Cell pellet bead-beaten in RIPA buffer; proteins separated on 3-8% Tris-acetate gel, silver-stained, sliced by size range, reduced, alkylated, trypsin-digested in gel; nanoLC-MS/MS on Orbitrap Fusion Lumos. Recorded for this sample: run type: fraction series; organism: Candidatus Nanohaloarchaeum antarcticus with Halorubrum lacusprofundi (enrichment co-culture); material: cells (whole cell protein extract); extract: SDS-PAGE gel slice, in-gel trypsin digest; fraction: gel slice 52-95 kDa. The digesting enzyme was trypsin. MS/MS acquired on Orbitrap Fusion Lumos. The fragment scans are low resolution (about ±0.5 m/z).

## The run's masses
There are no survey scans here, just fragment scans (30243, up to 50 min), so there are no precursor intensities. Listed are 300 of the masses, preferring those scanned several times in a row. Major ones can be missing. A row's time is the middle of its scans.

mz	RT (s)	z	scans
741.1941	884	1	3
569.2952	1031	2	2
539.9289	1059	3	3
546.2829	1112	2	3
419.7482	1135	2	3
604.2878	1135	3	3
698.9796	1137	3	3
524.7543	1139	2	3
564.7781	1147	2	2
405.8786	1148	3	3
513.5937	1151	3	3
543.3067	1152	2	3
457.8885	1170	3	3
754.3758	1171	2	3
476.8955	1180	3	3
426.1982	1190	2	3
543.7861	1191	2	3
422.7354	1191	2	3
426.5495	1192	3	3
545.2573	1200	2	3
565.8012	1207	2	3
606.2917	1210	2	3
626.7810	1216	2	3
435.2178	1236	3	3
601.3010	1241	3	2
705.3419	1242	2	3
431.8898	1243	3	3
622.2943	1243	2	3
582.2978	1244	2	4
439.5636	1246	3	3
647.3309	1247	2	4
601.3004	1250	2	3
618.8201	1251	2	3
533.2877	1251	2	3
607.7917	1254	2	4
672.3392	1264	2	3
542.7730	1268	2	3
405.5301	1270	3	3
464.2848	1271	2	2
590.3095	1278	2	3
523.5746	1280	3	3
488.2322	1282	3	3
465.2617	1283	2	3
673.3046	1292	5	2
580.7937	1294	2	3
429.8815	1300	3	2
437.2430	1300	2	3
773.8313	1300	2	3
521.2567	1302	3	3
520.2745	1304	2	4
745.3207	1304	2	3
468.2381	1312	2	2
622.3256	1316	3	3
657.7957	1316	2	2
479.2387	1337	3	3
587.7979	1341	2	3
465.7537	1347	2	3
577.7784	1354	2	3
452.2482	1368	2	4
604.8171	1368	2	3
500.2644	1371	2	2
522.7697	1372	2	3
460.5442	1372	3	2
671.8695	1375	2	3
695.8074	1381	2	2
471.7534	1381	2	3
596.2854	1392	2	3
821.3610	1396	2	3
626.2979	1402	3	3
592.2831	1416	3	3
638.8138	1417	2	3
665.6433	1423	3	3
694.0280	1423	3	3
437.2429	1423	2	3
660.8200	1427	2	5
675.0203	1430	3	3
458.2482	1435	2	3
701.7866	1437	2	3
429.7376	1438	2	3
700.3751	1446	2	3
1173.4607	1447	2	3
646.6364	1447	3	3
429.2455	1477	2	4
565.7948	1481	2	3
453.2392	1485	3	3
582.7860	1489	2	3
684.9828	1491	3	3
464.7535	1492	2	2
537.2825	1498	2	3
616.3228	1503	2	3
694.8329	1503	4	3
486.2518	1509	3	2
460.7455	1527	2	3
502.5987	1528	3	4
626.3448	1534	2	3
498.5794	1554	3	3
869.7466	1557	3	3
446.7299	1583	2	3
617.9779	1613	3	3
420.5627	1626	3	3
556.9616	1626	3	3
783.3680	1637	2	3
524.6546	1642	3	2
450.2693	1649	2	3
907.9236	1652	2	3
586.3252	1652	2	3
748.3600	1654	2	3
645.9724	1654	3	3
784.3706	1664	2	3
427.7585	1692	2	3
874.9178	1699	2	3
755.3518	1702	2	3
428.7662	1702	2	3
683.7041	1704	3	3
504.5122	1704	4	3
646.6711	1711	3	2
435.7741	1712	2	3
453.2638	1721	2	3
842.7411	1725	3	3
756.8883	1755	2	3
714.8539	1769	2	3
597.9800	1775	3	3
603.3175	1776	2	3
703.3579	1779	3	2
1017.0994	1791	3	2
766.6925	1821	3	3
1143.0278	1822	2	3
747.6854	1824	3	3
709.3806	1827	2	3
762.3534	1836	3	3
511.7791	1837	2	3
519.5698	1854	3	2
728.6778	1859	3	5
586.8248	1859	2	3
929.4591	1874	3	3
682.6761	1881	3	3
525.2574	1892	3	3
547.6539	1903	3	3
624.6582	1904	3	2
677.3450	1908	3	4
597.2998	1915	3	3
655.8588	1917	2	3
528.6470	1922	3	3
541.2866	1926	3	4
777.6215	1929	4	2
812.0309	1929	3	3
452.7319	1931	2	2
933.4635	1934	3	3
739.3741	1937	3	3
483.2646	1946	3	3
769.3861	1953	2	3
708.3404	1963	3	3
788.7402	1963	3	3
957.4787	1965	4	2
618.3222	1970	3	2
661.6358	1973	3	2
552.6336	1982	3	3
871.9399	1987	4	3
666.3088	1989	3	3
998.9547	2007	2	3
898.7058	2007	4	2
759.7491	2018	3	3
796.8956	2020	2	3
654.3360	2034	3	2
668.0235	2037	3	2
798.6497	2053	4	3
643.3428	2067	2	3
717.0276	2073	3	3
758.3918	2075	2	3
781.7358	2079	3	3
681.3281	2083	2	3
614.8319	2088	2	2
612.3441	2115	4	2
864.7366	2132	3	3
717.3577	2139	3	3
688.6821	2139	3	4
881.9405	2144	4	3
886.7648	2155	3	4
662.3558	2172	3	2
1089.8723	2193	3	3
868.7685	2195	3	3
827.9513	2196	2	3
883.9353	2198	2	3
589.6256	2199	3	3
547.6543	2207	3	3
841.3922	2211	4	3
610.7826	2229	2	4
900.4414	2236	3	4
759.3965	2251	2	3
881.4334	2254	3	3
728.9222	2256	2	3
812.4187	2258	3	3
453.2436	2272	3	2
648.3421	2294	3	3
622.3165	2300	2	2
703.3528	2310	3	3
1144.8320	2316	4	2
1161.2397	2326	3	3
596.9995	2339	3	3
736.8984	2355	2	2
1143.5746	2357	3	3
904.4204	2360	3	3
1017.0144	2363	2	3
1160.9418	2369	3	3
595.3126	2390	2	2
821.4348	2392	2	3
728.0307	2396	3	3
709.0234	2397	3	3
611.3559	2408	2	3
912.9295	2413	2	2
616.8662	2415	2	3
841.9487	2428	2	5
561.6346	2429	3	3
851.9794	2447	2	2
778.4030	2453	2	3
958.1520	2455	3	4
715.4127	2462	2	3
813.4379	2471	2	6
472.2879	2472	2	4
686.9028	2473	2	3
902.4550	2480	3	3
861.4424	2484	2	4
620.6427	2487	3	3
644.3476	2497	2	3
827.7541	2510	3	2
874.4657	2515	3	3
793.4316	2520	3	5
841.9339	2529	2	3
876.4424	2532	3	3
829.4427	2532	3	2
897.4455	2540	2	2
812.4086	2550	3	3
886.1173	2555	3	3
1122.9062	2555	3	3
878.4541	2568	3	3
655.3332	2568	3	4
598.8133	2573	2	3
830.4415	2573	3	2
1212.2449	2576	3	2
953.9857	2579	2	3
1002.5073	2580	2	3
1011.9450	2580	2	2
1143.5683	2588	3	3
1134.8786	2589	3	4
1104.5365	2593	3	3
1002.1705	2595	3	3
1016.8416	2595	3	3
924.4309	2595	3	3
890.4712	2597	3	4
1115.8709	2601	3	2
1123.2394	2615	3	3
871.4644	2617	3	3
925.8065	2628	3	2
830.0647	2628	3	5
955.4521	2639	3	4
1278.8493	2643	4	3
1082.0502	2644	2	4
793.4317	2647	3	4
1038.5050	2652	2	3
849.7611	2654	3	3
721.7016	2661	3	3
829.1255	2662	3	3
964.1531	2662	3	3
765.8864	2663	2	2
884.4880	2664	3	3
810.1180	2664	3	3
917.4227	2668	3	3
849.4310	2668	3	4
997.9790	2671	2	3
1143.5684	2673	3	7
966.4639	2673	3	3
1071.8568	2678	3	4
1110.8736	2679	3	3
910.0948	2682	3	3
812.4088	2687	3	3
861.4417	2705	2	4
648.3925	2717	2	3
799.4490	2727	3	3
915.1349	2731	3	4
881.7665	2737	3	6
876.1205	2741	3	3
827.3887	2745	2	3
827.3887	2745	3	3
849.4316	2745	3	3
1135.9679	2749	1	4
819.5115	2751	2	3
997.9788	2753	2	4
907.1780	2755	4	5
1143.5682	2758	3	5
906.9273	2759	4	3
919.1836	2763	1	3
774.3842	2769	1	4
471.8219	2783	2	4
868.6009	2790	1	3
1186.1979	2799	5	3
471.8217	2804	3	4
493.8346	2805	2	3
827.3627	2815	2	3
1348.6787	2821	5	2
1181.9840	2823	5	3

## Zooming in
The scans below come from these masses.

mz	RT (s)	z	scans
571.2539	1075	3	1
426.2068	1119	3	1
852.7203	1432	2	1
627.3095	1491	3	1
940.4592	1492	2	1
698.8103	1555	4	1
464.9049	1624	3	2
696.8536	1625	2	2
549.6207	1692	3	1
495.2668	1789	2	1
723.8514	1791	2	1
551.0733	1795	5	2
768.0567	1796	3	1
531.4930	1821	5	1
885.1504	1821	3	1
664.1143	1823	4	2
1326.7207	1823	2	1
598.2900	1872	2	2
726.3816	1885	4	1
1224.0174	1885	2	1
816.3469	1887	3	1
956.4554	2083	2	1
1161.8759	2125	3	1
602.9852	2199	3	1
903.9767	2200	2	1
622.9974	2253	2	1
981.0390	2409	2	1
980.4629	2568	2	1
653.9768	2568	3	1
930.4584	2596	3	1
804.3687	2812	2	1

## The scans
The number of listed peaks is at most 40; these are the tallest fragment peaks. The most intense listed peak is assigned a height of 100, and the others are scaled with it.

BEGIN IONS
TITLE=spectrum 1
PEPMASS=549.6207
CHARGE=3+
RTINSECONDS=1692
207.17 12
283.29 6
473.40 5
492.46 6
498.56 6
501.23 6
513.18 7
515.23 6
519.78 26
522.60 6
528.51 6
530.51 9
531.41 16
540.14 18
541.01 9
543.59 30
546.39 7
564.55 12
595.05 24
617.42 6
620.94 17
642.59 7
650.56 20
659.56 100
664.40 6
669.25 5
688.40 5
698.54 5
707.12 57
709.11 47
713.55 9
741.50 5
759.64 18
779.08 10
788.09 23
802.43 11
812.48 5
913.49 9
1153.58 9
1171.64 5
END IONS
Identified fragments:
492.46 → y4
473.40 → y8^2+
530.51 → y9^2+
595.05 → y10^2+
659.56 → y11^2+
709.11 → y12^2+
759.64 → y13^2+
788.09 → y14^2+
642.59 → b12^2+
1171.64 → y10-NH3
650.56 → y11-H2O^2+
779.08 → y14-H2O^2+
519.78 → y14-H2O^3+
741.50 → b14-H2O^2+
543.59 → prec-H2O^3+
Best match: AGTVEENALRLESEK as its M+1 isotope
Certainty: 99%

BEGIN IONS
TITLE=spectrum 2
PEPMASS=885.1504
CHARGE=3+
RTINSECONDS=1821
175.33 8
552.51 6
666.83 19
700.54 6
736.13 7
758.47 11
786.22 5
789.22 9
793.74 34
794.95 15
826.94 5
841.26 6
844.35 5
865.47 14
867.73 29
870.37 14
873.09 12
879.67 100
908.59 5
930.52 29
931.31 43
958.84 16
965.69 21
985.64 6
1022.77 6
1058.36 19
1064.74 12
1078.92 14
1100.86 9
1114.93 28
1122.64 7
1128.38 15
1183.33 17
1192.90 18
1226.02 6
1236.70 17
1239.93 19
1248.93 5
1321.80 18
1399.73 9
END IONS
Identified fragments:
175.33 → y1
793.74 → y7
908.59 → y8
965.69 → y9
1064.74 → y10
1321.80 → y13
958.84 → y18^2+
758.47 → y21^3+
552.51 → b10^2+
666.83 → b12^2+
873.09 → b17^2+
1022.77 → b20^2+
1058.36 → b21^2+
1114.93 → b22^2+
1183.33 → b23^2+
789.22 → b23^3+
1239.93 → b24^2+
826.94 → b24^3+
786.22 → b15-H2O^2+
930.52 → b18^2+ or b9-NH3
Best match: GGHEVTRPIRVEGAEVGDAIAIHIR as its M+1 isotope
Certainty: 99%

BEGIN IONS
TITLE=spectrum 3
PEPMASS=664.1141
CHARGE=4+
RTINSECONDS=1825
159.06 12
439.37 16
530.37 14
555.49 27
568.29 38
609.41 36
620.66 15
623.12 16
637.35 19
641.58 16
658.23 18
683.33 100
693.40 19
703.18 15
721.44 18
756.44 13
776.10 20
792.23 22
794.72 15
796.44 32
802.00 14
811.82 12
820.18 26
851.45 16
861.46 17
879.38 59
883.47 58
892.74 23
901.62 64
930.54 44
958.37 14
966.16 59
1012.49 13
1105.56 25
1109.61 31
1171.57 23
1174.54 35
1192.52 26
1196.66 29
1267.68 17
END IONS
Identified fragments: none made
Best match: no reliable match

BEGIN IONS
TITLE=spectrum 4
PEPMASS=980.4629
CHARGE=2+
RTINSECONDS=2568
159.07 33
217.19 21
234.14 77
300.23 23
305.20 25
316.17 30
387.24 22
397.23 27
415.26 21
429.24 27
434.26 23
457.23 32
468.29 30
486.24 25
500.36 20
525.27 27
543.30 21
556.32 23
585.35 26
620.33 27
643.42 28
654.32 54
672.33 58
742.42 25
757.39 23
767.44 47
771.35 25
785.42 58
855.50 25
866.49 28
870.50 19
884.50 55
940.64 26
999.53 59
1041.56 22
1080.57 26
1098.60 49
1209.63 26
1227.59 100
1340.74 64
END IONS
Identified fragments:
234.14 → y2
305.20 → y3
434.26 → y4
620.33 → y5
300.23 → b3
415.26 → b4
486.24 → b5
543.30 → b6
672.33 → b7
785.42 → b8
884.50 → b9
999.53 → b10
1098.60 → b11
1227.59 → b12
1340.74 → b13
217.19 → y2-NH3
397.23 → b4-H2O
468.29 → b5-H2O
525.27 → b6-H2O
654.32 → b7-H2O
767.44 → b8-H2O
866.49 → b9-H2O
1080.57 → b11-H2O
1209.63 → b12-H2O
387.24 → a4
757.39 → a8
Best match: EGLDAGEIVDVELWEASQ
Certainty: 99%

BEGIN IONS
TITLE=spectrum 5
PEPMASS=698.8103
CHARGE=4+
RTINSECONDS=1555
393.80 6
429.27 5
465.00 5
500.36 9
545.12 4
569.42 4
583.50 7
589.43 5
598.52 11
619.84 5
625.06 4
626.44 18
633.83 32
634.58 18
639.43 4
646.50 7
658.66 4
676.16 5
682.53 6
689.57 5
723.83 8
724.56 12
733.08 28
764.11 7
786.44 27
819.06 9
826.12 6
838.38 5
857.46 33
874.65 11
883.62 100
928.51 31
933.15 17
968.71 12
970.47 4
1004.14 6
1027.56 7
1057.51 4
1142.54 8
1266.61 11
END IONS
Identified fragments:
569.42 → y5
626.44 → y6
786.44 → y7
393.80 → y7^2+
857.46 → y8
429.27 → y8^2+
928.51 → y9
465.00 → y9^2+
1027.56 → y10
1142.54 → y11
764.11 → y14^2+
838.38 → b8
598.52 → b12^2+
1266.61 → b13
633.83 → b13^2+
682.53 → b14^2+
733.08 → b15^2+
826.12 → b16^2+
883.62 → b17^2+
933.15 → b18^2+
968.71 → b19^2+
1004.14 → b20^2+
723.83 → b15-H2O^2+
874.65 → b17-H2O^2+
Best match: GGERDGEHGGENAPTWDVAAC[Carbamidomethyl]GGTHVR
Certainty: 90%

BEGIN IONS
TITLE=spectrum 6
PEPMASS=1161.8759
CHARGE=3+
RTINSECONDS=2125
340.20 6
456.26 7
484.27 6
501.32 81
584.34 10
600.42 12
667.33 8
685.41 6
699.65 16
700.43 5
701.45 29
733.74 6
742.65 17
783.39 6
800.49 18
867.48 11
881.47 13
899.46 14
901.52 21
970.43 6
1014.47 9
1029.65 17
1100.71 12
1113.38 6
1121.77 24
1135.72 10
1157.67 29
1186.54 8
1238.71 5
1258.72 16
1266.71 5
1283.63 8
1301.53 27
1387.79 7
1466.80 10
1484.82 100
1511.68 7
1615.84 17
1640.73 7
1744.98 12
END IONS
Identified fragments:
501.32 → y5
600.42 → y6
701.45 → y7
800.49 → y8
901.52 → y9
1029.65 → y10
1100.71 → y11
1157.67 → y12
1258.72 → y13
1387.79 → y14
1484.82 → y15
1615.84 → y16
1744.98 → y17
456.26 → b5
899.46 → b9
1014.47 → b10
1186.54 → b12
1301.53 → b13
1511.68 → b15
1640.73 → b16
1113.38 → b21^2+
484.27 → y5-NH3
685.41 → y14-H2O^2+
1466.80 → y15-H2O
881.47 → b9-H2O
Best match: EALAADDNVDGDDPIEVEMPETGAQTVTVPGTAR
Certainty: 99%

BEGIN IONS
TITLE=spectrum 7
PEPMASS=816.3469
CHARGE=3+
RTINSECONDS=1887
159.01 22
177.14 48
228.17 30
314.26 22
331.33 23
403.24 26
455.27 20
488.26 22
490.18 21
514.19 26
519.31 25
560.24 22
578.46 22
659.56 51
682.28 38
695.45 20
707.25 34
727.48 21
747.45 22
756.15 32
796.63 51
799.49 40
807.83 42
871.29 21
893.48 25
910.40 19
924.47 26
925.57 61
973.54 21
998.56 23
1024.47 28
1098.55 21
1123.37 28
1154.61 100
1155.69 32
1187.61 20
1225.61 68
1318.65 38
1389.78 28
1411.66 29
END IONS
Identified fragments:
177.14 → y2
228.17 → b3
519.31 → b5
682.28 → b6
925.57 → b8
1154.61 → b10
1225.61 → b11
1411.66 → b12
159.01 → immonium W
1155.69 → b10 iso1
Best match: GAVQYYKDNDAWDDNLTEGDSA
Certainty: 90%

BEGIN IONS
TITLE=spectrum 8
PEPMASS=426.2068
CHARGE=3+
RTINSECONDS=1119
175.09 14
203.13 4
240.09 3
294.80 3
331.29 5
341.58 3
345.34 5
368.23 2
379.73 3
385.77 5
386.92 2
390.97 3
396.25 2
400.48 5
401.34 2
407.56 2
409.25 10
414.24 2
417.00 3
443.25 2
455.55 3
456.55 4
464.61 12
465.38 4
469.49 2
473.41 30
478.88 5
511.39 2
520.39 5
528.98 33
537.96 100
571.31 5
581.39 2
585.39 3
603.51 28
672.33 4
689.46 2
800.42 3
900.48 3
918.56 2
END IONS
Identified fragments:
331.29 → y2
473.41 → y8^2+
537.96 → y9^2+
603.51 → y10^2+
203.13 → b2
528.98 → y9-H2O^2+
175.09 → y1 or a2
409.25 → y7^2+ or b8^2+
464.61 → y8-H2O^2+ or b9-H2O^2+
Best match: AMEQQTGAERR
Certainty: 99%

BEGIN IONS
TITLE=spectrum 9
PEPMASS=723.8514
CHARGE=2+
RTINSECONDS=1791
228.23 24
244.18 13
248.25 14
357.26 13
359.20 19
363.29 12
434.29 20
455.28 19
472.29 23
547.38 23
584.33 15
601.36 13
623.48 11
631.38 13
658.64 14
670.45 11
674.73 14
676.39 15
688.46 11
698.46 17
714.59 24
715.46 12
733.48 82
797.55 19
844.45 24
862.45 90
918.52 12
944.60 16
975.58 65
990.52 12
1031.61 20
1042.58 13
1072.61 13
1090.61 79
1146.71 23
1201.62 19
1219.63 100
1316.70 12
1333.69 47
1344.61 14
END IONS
Identified fragments:
248.25 → y2
363.29 → y3
434.29 → y4
547.38 → y5
676.39 → y6
733.48 → y7
862.45 → y8
975.58 → y9
1090.61 → y10
1219.63 → y11
1333.69 → y12
228.23 → b2
357.26 → b3
472.29 → b4
844.45 → y8-H2O
1072.61 → y10-H2O
1201.62 → y11-H2O
601.36 → y11-H2O^2+
1316.70 → y12-NH3
455.28 → b4-NH3
Best match: INEDLEGELADTK
Certainty: 99%

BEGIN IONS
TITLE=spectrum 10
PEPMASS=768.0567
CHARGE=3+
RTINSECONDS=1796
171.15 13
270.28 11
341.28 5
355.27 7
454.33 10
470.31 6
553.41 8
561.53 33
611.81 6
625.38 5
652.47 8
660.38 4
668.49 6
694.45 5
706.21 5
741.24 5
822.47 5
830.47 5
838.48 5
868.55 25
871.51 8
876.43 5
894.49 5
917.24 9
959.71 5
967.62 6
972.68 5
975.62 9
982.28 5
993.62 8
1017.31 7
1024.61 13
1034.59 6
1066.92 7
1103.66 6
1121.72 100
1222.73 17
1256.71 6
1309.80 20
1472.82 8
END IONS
Identified fragments:
355.27 → y3
454.33 → y4
553.41 → y5
652.47 → y6
868.55 → y8
967.62 → y9
1024.61 → y10
1121.72 → y11
561.53 → y11^2+
1222.73 → y12
1309.80 → y13
1472.82 → y14
917.24 → y18^2+
1017.31 → y20^2+
1066.92 → y21^2+
171.15 → b2
270.28 → b3
341.28 → b4
470.31 → b5
830.47 → b9
993.62 → b10
668.49 → b14^2+
1103.66 → y11-H2O
972.68 → y19-H2O^2+
975.62 → b10-H2O
Best match: AVVAEGSTDYSTPGVTDVVVAHK
Certainty: 99%

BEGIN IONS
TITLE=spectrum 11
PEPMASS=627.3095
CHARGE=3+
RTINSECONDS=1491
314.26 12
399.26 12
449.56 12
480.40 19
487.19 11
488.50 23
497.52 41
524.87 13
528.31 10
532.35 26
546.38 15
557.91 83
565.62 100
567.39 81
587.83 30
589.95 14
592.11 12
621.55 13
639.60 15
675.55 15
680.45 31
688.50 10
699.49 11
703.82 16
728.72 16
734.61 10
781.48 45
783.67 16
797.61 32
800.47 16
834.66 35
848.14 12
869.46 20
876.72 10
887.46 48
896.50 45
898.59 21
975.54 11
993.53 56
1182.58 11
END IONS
Identified fragments:
480.40 → y4
567.39 → y5
680.45 → y6
781.48 → y7
896.50 → y8
993.53 → y9
497.52 → y9^2+
848.14 → y16^2+
565.62 → y16^3+
699.49 → b7
800.47 → b8
887.46 → b9
975.54 → y9-H2O
488.50 → y9-H2O^2+
869.46 → b9-H2O
1182.58 → b12-H2O
314.26 → a4
621.55 → prec-H2O^3+
Best match: GQGVKNDTSPDTISYAAR
Certainty: 99%

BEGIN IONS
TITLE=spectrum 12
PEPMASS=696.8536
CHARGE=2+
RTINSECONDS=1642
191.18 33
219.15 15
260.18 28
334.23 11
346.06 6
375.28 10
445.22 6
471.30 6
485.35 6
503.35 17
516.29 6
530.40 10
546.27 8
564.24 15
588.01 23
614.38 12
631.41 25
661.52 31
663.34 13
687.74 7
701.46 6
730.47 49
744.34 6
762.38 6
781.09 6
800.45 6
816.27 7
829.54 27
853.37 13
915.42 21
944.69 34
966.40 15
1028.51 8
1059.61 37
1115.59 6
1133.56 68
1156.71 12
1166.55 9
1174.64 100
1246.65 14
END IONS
Identified fragments:
260.18 → y2
375.28 → y3
503.35 → y4
631.41 → y5
730.47 → y6
829.54 → y7
944.69 → y8
1059.61 → y9
530.40 → y9^2+
1174.64 → y10
588.01 → y10^2+
661.52 → y11^2+
219.15 → b2
334.23 → b3
564.24 → b5
663.34 → b6
762.38 → b7
1133.56 → b10
1246.65 → b11
485.35 → y4-H2O
614.38 → y5-NH3
1156.71 → y10-H2O
546.27 → b5-H2O
744.34 → b7-H2O
1115.59 → b10-H2O
191.18 → a2
Best match: AFDDDVVQKDIK
Certainty: 99%

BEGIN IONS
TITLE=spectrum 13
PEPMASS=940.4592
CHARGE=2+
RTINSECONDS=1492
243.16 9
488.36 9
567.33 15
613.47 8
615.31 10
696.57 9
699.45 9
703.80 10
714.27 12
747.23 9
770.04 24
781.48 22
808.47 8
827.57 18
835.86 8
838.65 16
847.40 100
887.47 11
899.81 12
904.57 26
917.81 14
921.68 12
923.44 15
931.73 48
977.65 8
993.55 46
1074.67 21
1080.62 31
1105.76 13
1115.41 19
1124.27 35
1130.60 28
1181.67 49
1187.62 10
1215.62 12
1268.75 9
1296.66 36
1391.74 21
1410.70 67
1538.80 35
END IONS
Same neutral mass as scan 11, in a different charge state and at about the same time. Shared peaks include scan 11's b7, b9, y7 and y9.
Identified fragments:
781.48 → y7
993.55 → y9
1080.62 → y10
1181.67 → y11
1296.66 → y12
1410.70 → y13
1538.80 → y14
770.04 → y14^2+
243.16 → b3
699.45 → b7
887.47 → b9
488.36 → y9-H2O^2+
567.33 → y5 or b6-NH3
931.73 → prec-H2O^2+
Best match: GQGVKNDTSPDTISYAAR
Certainty: 99%

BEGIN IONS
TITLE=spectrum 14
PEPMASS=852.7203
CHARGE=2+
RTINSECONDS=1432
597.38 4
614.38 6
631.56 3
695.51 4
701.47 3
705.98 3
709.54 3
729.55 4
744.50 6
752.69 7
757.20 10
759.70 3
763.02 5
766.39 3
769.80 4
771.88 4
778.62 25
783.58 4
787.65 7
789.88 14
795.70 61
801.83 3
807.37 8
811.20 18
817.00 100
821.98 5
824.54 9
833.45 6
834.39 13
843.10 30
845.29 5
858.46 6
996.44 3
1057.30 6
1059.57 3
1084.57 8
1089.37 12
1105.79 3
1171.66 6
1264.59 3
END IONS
Identified fragments: none made
Best match: unassigned

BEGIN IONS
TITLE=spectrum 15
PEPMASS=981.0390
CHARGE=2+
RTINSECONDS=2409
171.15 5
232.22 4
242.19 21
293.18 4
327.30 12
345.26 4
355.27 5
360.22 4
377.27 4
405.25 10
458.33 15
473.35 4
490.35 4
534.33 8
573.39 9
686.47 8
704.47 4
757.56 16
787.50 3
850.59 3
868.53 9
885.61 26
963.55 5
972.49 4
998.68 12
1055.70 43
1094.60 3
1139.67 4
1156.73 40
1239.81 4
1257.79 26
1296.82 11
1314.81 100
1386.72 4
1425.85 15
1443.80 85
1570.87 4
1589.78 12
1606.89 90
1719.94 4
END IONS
Identified fragments:
232.22 → y2
345.26 → y3
458.33 → y4
573.39 → y5
686.47 → y6
757.56 → y7
885.61 → y8
998.68 → y9
1055.70 → y10
1156.73 → y11
1257.79 → y12
1314.81 → y13
1443.80 → y14
1606.89 → y15
1719.94 → y16
171.15 → b2
242.19 → b3
355.27 → b4
704.47 → b7
963.55 → b10
868.53 → y8-NH3
1139.67 → y11-NH3
1239.81 → y12-H2O
1296.82 → y13-H2O
1425.85 → y14-H2O
787.50 → b8-H2O
490.35 → a5
327.30 → a4 or y3-H2O
Best match: IGAIYEGTTGIQALDLLGR
Certainty: 99%

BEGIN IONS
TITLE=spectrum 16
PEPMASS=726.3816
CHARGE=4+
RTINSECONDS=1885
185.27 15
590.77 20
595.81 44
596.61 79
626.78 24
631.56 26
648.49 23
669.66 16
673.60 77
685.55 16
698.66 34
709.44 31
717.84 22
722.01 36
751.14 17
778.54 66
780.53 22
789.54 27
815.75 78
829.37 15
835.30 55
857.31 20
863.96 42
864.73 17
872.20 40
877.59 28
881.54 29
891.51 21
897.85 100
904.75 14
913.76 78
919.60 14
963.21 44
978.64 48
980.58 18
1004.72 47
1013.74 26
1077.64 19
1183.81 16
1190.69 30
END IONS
Identified fragments:
631.56 → y5
778.54 → y6
877.59 → y7
978.64 → y8
1077.64 → y9
751.14 → y19^3+
789.54 → y20^3+
897.85 → y23^3+
815.75 → b14^2+
913.76 → b16^2+
963.21 → b17^2+
1013.74 → b18^2+
709.44 → b19^3+
1004.72 → b18-H2O^2+
185.27 → a2
863.96 → b15^2+ or y22^3+
722.01 → prec-H2O^4+
Best match: LVTSHDTLYERNEAPVVTVFNKVDR
Certainty: 90%

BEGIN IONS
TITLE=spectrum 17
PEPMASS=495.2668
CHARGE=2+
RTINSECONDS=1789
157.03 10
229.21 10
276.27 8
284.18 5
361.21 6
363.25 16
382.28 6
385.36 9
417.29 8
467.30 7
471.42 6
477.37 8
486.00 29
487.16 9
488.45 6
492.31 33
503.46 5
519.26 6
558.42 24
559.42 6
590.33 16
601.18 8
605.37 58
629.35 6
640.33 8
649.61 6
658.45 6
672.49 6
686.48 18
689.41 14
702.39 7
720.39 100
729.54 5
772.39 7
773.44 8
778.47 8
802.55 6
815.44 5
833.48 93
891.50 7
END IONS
Identified fragments:
276.27 → y2
363.25 → y3
492.31 → y4
605.37 → y5
720.39 → y6
833.48 → y7
417.29 → y7^2+
157.03 → b2
385.36 → b4
702.39 → y6-H2O
Best match: GVLDLESTR
Certainty: 99%

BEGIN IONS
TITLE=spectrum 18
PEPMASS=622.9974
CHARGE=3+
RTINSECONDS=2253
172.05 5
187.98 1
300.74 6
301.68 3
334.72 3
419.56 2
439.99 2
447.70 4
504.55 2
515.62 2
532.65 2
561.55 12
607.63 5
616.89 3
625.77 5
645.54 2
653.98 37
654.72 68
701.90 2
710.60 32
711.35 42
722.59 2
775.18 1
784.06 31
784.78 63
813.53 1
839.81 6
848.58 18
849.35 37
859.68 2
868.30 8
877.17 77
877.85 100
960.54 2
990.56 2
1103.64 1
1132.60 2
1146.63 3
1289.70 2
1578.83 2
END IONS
Identified fragments:
607.63 → y5
722.59 → y6
439.99 → y7^2+
625.77 → y10^2+
653.98 → y11^2+
710.60 → y12^2+
784.06 → y13^2+
848.58 → y14^2+
877.17 → y15^2+
859.68 → b8
839.81 → y14-H2O^2+
868.30 → y15-H2O^2+
419.56 → a4
532.65 → a5
Best match: LGEFLGELERDYVVAR as its M+1 isotope
Certainty: 99%

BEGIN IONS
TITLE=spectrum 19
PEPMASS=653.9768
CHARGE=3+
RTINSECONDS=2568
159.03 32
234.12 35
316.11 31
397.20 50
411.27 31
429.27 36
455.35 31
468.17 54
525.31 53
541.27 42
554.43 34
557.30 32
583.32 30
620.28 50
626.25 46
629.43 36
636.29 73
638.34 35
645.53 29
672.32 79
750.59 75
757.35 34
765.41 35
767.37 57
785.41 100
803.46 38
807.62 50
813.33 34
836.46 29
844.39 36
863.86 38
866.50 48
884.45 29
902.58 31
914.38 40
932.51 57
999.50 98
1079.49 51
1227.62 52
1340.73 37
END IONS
The same neutral mass as scan 4, in a different charge state and at about the same time. Recurring here: that scan's b7, b8, b9, b10, b12, b13, y2 and y5.
Identified fragments:
234.12 → y2
620.28 → y5
672.32 → b7
785.41 → b8
884.45 → b9
999.50 → b10
1227.62 → b12
1340.73 → b13
863.86 → b16^2+
397.20 → b4-H2O
525.31 → b6-H2O
767.37 → b8-H2O
Best match: EGLDAGEIVDVELWEASQ
Certainty: 90%

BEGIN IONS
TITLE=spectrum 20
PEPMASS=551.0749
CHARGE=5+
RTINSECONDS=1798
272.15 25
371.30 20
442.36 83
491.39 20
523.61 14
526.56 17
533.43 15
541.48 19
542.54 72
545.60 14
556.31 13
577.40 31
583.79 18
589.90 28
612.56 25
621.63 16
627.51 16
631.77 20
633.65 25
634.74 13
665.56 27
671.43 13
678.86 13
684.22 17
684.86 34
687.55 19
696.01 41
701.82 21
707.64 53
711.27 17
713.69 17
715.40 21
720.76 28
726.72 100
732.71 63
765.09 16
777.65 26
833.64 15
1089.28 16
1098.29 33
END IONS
Identified fragments: none made
Best match: unknown

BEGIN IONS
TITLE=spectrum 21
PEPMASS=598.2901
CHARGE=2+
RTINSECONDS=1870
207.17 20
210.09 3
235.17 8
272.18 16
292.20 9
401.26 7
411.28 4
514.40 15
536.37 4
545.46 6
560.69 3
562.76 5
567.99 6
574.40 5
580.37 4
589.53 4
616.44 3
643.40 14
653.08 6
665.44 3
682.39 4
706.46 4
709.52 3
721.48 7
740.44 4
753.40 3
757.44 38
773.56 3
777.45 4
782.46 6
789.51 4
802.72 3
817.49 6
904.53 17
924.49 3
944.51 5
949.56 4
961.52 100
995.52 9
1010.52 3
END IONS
Identified fragments:
272.18 → y2
401.26 → y3
514.40 → y4
643.40 → y5
757.44 → y6
904.53 → y7
961.52 → y8
235.17 → b2
292.20 → b3
682.39 → b6
924.49 → b8
740.44 → y6-NH3
944.51 → y8-NH3
536.37 → b5-NH3
665.44 → b6-NH3
777.45 → b7-H2O
207.17 → a2
411.28 → a4
589.53 → prec-H2O^2+
Best match: AYGFNELEPR
Certainty: 99%

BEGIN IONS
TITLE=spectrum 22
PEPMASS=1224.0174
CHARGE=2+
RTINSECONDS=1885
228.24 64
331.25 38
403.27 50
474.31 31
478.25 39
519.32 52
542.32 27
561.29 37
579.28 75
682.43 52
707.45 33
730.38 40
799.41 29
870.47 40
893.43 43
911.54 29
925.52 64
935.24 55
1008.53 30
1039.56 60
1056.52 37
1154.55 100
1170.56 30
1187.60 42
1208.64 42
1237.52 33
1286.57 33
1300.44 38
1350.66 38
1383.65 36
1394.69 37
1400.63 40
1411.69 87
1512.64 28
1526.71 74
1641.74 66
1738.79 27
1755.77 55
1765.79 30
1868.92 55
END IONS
The same neutral mass as scan 7, at another charge and at about the same time. Shared peaks include scan 7's b3, b5, b6, b8, b10 and b12.
Identified fragments:
478.25 → y5
579.28 → y6
1765.79 → y16
228.24 → b3
519.32 → b5
682.43 → b6
925.52 → b8
1039.56 → b9
1154.55 → b10
1411.69 → b12
1526.71 → b13
1641.74 → b14
1755.77 → b15
1868.92 → b16
561.29 → y6-H2O
1394.69 → b12-NH3
1738.79 → b15-NH3
Best match: GAVQYYKDNDAWDDNLTEGDSA
Certainty: 99%

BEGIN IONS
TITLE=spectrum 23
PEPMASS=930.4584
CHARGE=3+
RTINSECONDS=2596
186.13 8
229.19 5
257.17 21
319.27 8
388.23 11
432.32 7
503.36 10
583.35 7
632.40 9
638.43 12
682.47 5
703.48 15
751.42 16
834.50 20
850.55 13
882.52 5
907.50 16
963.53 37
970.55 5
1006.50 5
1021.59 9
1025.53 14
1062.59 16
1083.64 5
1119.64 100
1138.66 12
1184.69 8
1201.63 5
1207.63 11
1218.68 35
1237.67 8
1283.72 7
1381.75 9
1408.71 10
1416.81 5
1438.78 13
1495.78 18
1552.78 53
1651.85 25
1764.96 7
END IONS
Identified fragments:
319.27 → y3
432.32 → y4
503.36 → y5
632.40 → y6
703.48 → y7
834.50 → y8
963.53 → y9
1062.59 → y10
1119.64 → y11
1218.68 → y12
1381.75 → y13
1438.78 → y14
1495.78 → y15
1552.78 → y16
1651.85 → y17
1764.96 → y18
186.13 → b2
257.17 → b3
388.23 → b4
1025.53 → b11
1138.66 → b12
1237.67 → b13
1408.71 → b16
682.47 → y13-H2O^2+
229.19 → a3
Best match: NAAMPAPETAAIVGGGYVGVEMAEALSGR
Certainty: 99%

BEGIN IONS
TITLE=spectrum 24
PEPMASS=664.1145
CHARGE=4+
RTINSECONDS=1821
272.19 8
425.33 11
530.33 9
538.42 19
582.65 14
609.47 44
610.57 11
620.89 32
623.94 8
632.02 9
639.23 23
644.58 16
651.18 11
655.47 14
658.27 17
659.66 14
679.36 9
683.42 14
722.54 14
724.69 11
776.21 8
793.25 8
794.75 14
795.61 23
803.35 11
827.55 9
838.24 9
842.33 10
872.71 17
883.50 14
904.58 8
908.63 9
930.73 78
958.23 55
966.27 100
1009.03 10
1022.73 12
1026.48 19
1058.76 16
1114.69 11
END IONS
Identified fragments:
425.33 → y3
538.42 → y4
609.47 → y5
722.54 → y6
908.63 → y8
582.65 → b17^3+
930.73 → b18^2+
620.89 → b18^3+
966.27 → b19^2+
644.58 → b19^3+
1022.73 → b20^2+
1114.69 → b22^2+
659.66 → prec-H2O^4+
610.57 → y5 iso1
Best match: GGHEVTRPIRVEGAEVGDAIAIHIR as its M+1 isotope
Certainty: 90%

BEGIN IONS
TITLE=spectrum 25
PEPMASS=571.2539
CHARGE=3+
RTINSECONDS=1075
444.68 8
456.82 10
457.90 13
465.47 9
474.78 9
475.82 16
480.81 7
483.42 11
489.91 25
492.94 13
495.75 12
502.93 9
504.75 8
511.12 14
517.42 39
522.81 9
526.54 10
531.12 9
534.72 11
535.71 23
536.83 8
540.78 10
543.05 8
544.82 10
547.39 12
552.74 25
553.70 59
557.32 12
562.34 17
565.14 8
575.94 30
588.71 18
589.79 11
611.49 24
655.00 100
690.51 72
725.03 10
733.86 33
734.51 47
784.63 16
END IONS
Identified fragments:
547.39 → y9^2+
575.94 → y10^2+
611.49 → y11^2+
655.00 → y12^2+
690.51 → y13^2+
733.86 → y14^2+
784.63 → y15^2+
562.34 → b7
526.54 → b12^2+
480.81 → y8-H2O^2+
489.91 → y8^2+ or y14^3+
Best match: GSTSASAGDTSESRQDR
Certainty: 99%

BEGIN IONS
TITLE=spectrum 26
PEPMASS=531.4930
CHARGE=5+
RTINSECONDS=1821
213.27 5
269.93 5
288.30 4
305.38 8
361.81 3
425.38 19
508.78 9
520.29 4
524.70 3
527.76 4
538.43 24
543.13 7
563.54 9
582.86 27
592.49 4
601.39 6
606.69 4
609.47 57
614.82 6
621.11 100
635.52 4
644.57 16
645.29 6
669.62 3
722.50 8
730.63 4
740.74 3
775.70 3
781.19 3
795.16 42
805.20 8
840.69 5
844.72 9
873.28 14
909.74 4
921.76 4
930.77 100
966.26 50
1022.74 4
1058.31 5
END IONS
Identified fragments:
288.30 → y2
425.38 → y3
213.27 → y3^2+
538.43 → y4
269.93 → y4^2+
609.47 → y5
305.38 → y5^2+
722.50 → y6
361.81 → y6^2+
730.63 → b14^2+
795.16 → b15^2+
873.28 → b17^2+
930.77 → b18^2+
621.11 → b18^3+
966.26 → b19^2+
644.57 → b19^3+
1022.74 → b20^2+
1058.31 → b21^2+
592.49 → y5-NH3
563.54 → b16^3+ or y16-H2O^3+
844.72 → b16^2+ or y16-H2O^2+
Best match: GGHEVTRPIRVEGAEVGDAIAIHIR as its M+1 isotope
Certainty: 99%

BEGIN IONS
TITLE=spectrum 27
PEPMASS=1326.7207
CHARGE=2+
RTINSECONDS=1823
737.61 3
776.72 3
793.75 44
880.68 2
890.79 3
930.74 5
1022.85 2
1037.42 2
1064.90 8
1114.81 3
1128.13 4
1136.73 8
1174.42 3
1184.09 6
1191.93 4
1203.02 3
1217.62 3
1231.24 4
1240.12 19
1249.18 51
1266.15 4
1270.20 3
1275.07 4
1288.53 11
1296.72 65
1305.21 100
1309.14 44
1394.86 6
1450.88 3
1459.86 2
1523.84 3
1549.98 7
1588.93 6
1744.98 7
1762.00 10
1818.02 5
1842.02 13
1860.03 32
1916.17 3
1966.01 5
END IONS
Identified fragments:
793.75 → y7
1064.90 → y10
1450.88 → y14
1549.98 → y15
1916.17 → y18
1136.73 → y21^2+
737.61 → b7
1459.86 → b14
1588.93 → b15
1744.98 → b17
1860.03 → b18
1114.81 → b22^2+
1240.12 → b24^2+
776.72 → y7-NH3
1842.02 → b18-H2O
Best match: GGHEVTRPIRVEGAEVGDAIAIHIR
Certainty: 99%

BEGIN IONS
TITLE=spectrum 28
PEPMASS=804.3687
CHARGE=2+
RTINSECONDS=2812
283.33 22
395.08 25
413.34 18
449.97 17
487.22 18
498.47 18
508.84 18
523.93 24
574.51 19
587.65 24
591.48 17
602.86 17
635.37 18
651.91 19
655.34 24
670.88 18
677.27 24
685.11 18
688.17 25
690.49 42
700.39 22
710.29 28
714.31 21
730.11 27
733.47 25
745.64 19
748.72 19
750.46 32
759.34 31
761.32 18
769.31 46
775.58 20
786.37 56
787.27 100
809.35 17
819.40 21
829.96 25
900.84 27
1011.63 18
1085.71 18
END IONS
Identified fragments: none made
Best match: no peptide assigned

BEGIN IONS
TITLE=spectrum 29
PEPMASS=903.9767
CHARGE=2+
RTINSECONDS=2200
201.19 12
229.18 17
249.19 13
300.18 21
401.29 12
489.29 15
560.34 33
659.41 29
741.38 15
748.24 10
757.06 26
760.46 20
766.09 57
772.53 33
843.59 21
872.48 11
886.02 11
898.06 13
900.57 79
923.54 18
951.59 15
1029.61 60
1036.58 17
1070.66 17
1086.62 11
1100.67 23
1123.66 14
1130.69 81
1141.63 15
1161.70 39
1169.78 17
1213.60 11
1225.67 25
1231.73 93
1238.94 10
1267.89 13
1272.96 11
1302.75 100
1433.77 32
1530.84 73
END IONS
Identified fragments:
489.29 → y4
560.34 → y5
772.53 → y7
843.59 → y8
900.57 → y9
1029.61 → y10
1130.69 → y11
1231.73 → y12
1302.75 → y13
1433.77 → y14
1530.84 → y15
766.09 → y15^2+
1213.60 → y12-H2O
757.06 → y15-H2O^2+
760.46 → b7-H2O
249.19 → a2
659.41 → y6 or b6-H2O
Best match: YLPMATTEGALVASINR
Certainty: 99%

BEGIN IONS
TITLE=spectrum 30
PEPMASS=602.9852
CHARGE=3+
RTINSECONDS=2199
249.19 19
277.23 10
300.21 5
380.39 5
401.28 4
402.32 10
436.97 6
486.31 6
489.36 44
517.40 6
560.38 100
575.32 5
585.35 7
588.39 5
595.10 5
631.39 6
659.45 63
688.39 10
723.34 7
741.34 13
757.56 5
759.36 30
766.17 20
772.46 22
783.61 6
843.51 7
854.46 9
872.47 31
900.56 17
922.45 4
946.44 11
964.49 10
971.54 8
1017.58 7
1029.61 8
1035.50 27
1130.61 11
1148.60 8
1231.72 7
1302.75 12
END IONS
Same neutral mass as scan 29, in a different charge state and at about the same time. The peaks in common include scan 29's y7, y8, y9, y10, y11, y12, y13 and y15^2+.
Identified fragments:
402.32 → y3
489.36 → y4
560.38 → y5
659.45 → y6
772.46 → y7
843.51 → y8
900.56 → y9
1029.61 → y10
1130.61 → y11
1231.72 → y12
1302.75 → y13
766.17 → y15^2+
277.23 → b2
964.49 → b9
1035.50 → b10
1148.60 → b11
946.44 → b9-H2O
1017.58 → b10-H2O
249.19 → a2
Best match: YLPMATTEGALVASINR
Certainty: 99%

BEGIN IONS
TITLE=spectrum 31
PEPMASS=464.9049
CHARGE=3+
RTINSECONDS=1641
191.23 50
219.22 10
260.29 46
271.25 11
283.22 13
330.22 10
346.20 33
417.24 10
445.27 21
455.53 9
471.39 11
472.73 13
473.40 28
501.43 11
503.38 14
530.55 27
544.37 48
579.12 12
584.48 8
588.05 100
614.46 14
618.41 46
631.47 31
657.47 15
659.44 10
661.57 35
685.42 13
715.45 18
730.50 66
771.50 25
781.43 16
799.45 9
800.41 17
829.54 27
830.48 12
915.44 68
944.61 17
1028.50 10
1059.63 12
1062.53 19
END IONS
The same neutral mass as scan 12, at another charge and at about the same time. Shared peaks include that scan's y5, y6, y7, y8, y9, y9^2+, y10^2+ and y11^2+.
Identified fragments:
260.29 → y2
503.38 → y4
631.47 → y5
730.50 → y6
829.54 → y7
944.61 → y8
472.73 → y8^2+
1059.63 → y9
530.55 → y9^2+
588.05 → y10^2+
661.57 → y11^2+
219.22 → b2
614.46 → y5-NH3
191.23 → a2
830.48 → y7 iso1
Best match: AFDDDVVQKDIK
Certainty: 99%

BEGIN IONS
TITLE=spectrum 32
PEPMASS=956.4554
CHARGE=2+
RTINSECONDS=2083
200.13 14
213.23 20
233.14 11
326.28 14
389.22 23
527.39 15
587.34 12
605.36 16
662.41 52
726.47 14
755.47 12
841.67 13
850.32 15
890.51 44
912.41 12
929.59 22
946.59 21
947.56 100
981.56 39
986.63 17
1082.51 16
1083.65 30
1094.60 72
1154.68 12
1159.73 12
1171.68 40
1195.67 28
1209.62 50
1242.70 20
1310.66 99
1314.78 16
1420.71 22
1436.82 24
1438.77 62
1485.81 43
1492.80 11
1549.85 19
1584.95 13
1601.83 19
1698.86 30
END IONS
Identified fragments:
662.41 → y6
890.51 → y8
1094.60 → y10
1209.62 → y11
605.36 → y11^2+
1310.66 → y12
1438.77 → y13
1601.83 → y14
1698.86 → y15
850.32 → y15^2+
1420.71 → y13-H2O
Best match: VNPYQTDFGPMPGGIYR
Certainty: 99%

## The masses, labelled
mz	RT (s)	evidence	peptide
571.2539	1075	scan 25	GSTSASAGDTSESRQDR
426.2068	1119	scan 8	AMEQQTGAERR
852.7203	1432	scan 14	unlabelled
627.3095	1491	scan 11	GQGVKNDTSPDTISYAAR
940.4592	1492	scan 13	GQGVKNDTSPDTISYAAR
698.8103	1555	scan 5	GGERDGEHGGENAPTWDVAAC[Carbamidomethyl]GGTHVR
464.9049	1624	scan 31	AFDDDVVQKDIK
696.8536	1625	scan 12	AFDDDVVQKDIK
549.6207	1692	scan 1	AGTVEENALRLESEK as its M+1 isotope
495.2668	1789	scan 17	GVLDLESTR
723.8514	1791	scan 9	INEDLEGELADTK
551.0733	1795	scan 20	unlabelled
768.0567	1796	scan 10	AVVAEGSTDYSTPGVTDVVVAHK
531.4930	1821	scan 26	GGHEVTRPIRVEGAEVGDAIAIHIR as its M+1 isotope
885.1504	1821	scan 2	GGHEVTRPIRVEGAEVGDAIAIHIR as its M+1 isotope
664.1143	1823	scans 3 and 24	GGHEVTRPIRVEGAEVGDAIAIHIR as its M+1 isotope
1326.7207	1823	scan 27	GGHEVTRPIRVEGAEVGDAIAIHIR
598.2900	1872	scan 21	AYGFNELEPR
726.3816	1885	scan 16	LVTSHDTLYERNEAPVVTVFNKVDR
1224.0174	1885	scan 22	GAVQYYKDNDAWDDNLTEGDSA
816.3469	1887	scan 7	GAVQYYKDNDAWDDNLTEGDSA
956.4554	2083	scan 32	VNPYQTDFGPMPGGIYR
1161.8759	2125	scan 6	EALAADDNVDGDDPIEVEMPETGAQTVTVPGTAR
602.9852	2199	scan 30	YLPMATTEGALVASINR
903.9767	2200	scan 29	YLPMATTEGALVASINR
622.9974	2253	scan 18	LGEFLGELERDYVVAR as its M+1 isotope
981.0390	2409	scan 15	IGAIYEGTTGIQALDLLGR
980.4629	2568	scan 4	EGLDAGEIVDVELWEASQ
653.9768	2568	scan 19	EGLDAGEIVDVELWEASQ
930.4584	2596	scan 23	NAAMPAPETAAIVGGGYVGVEMAEALSGR
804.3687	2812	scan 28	unlabelled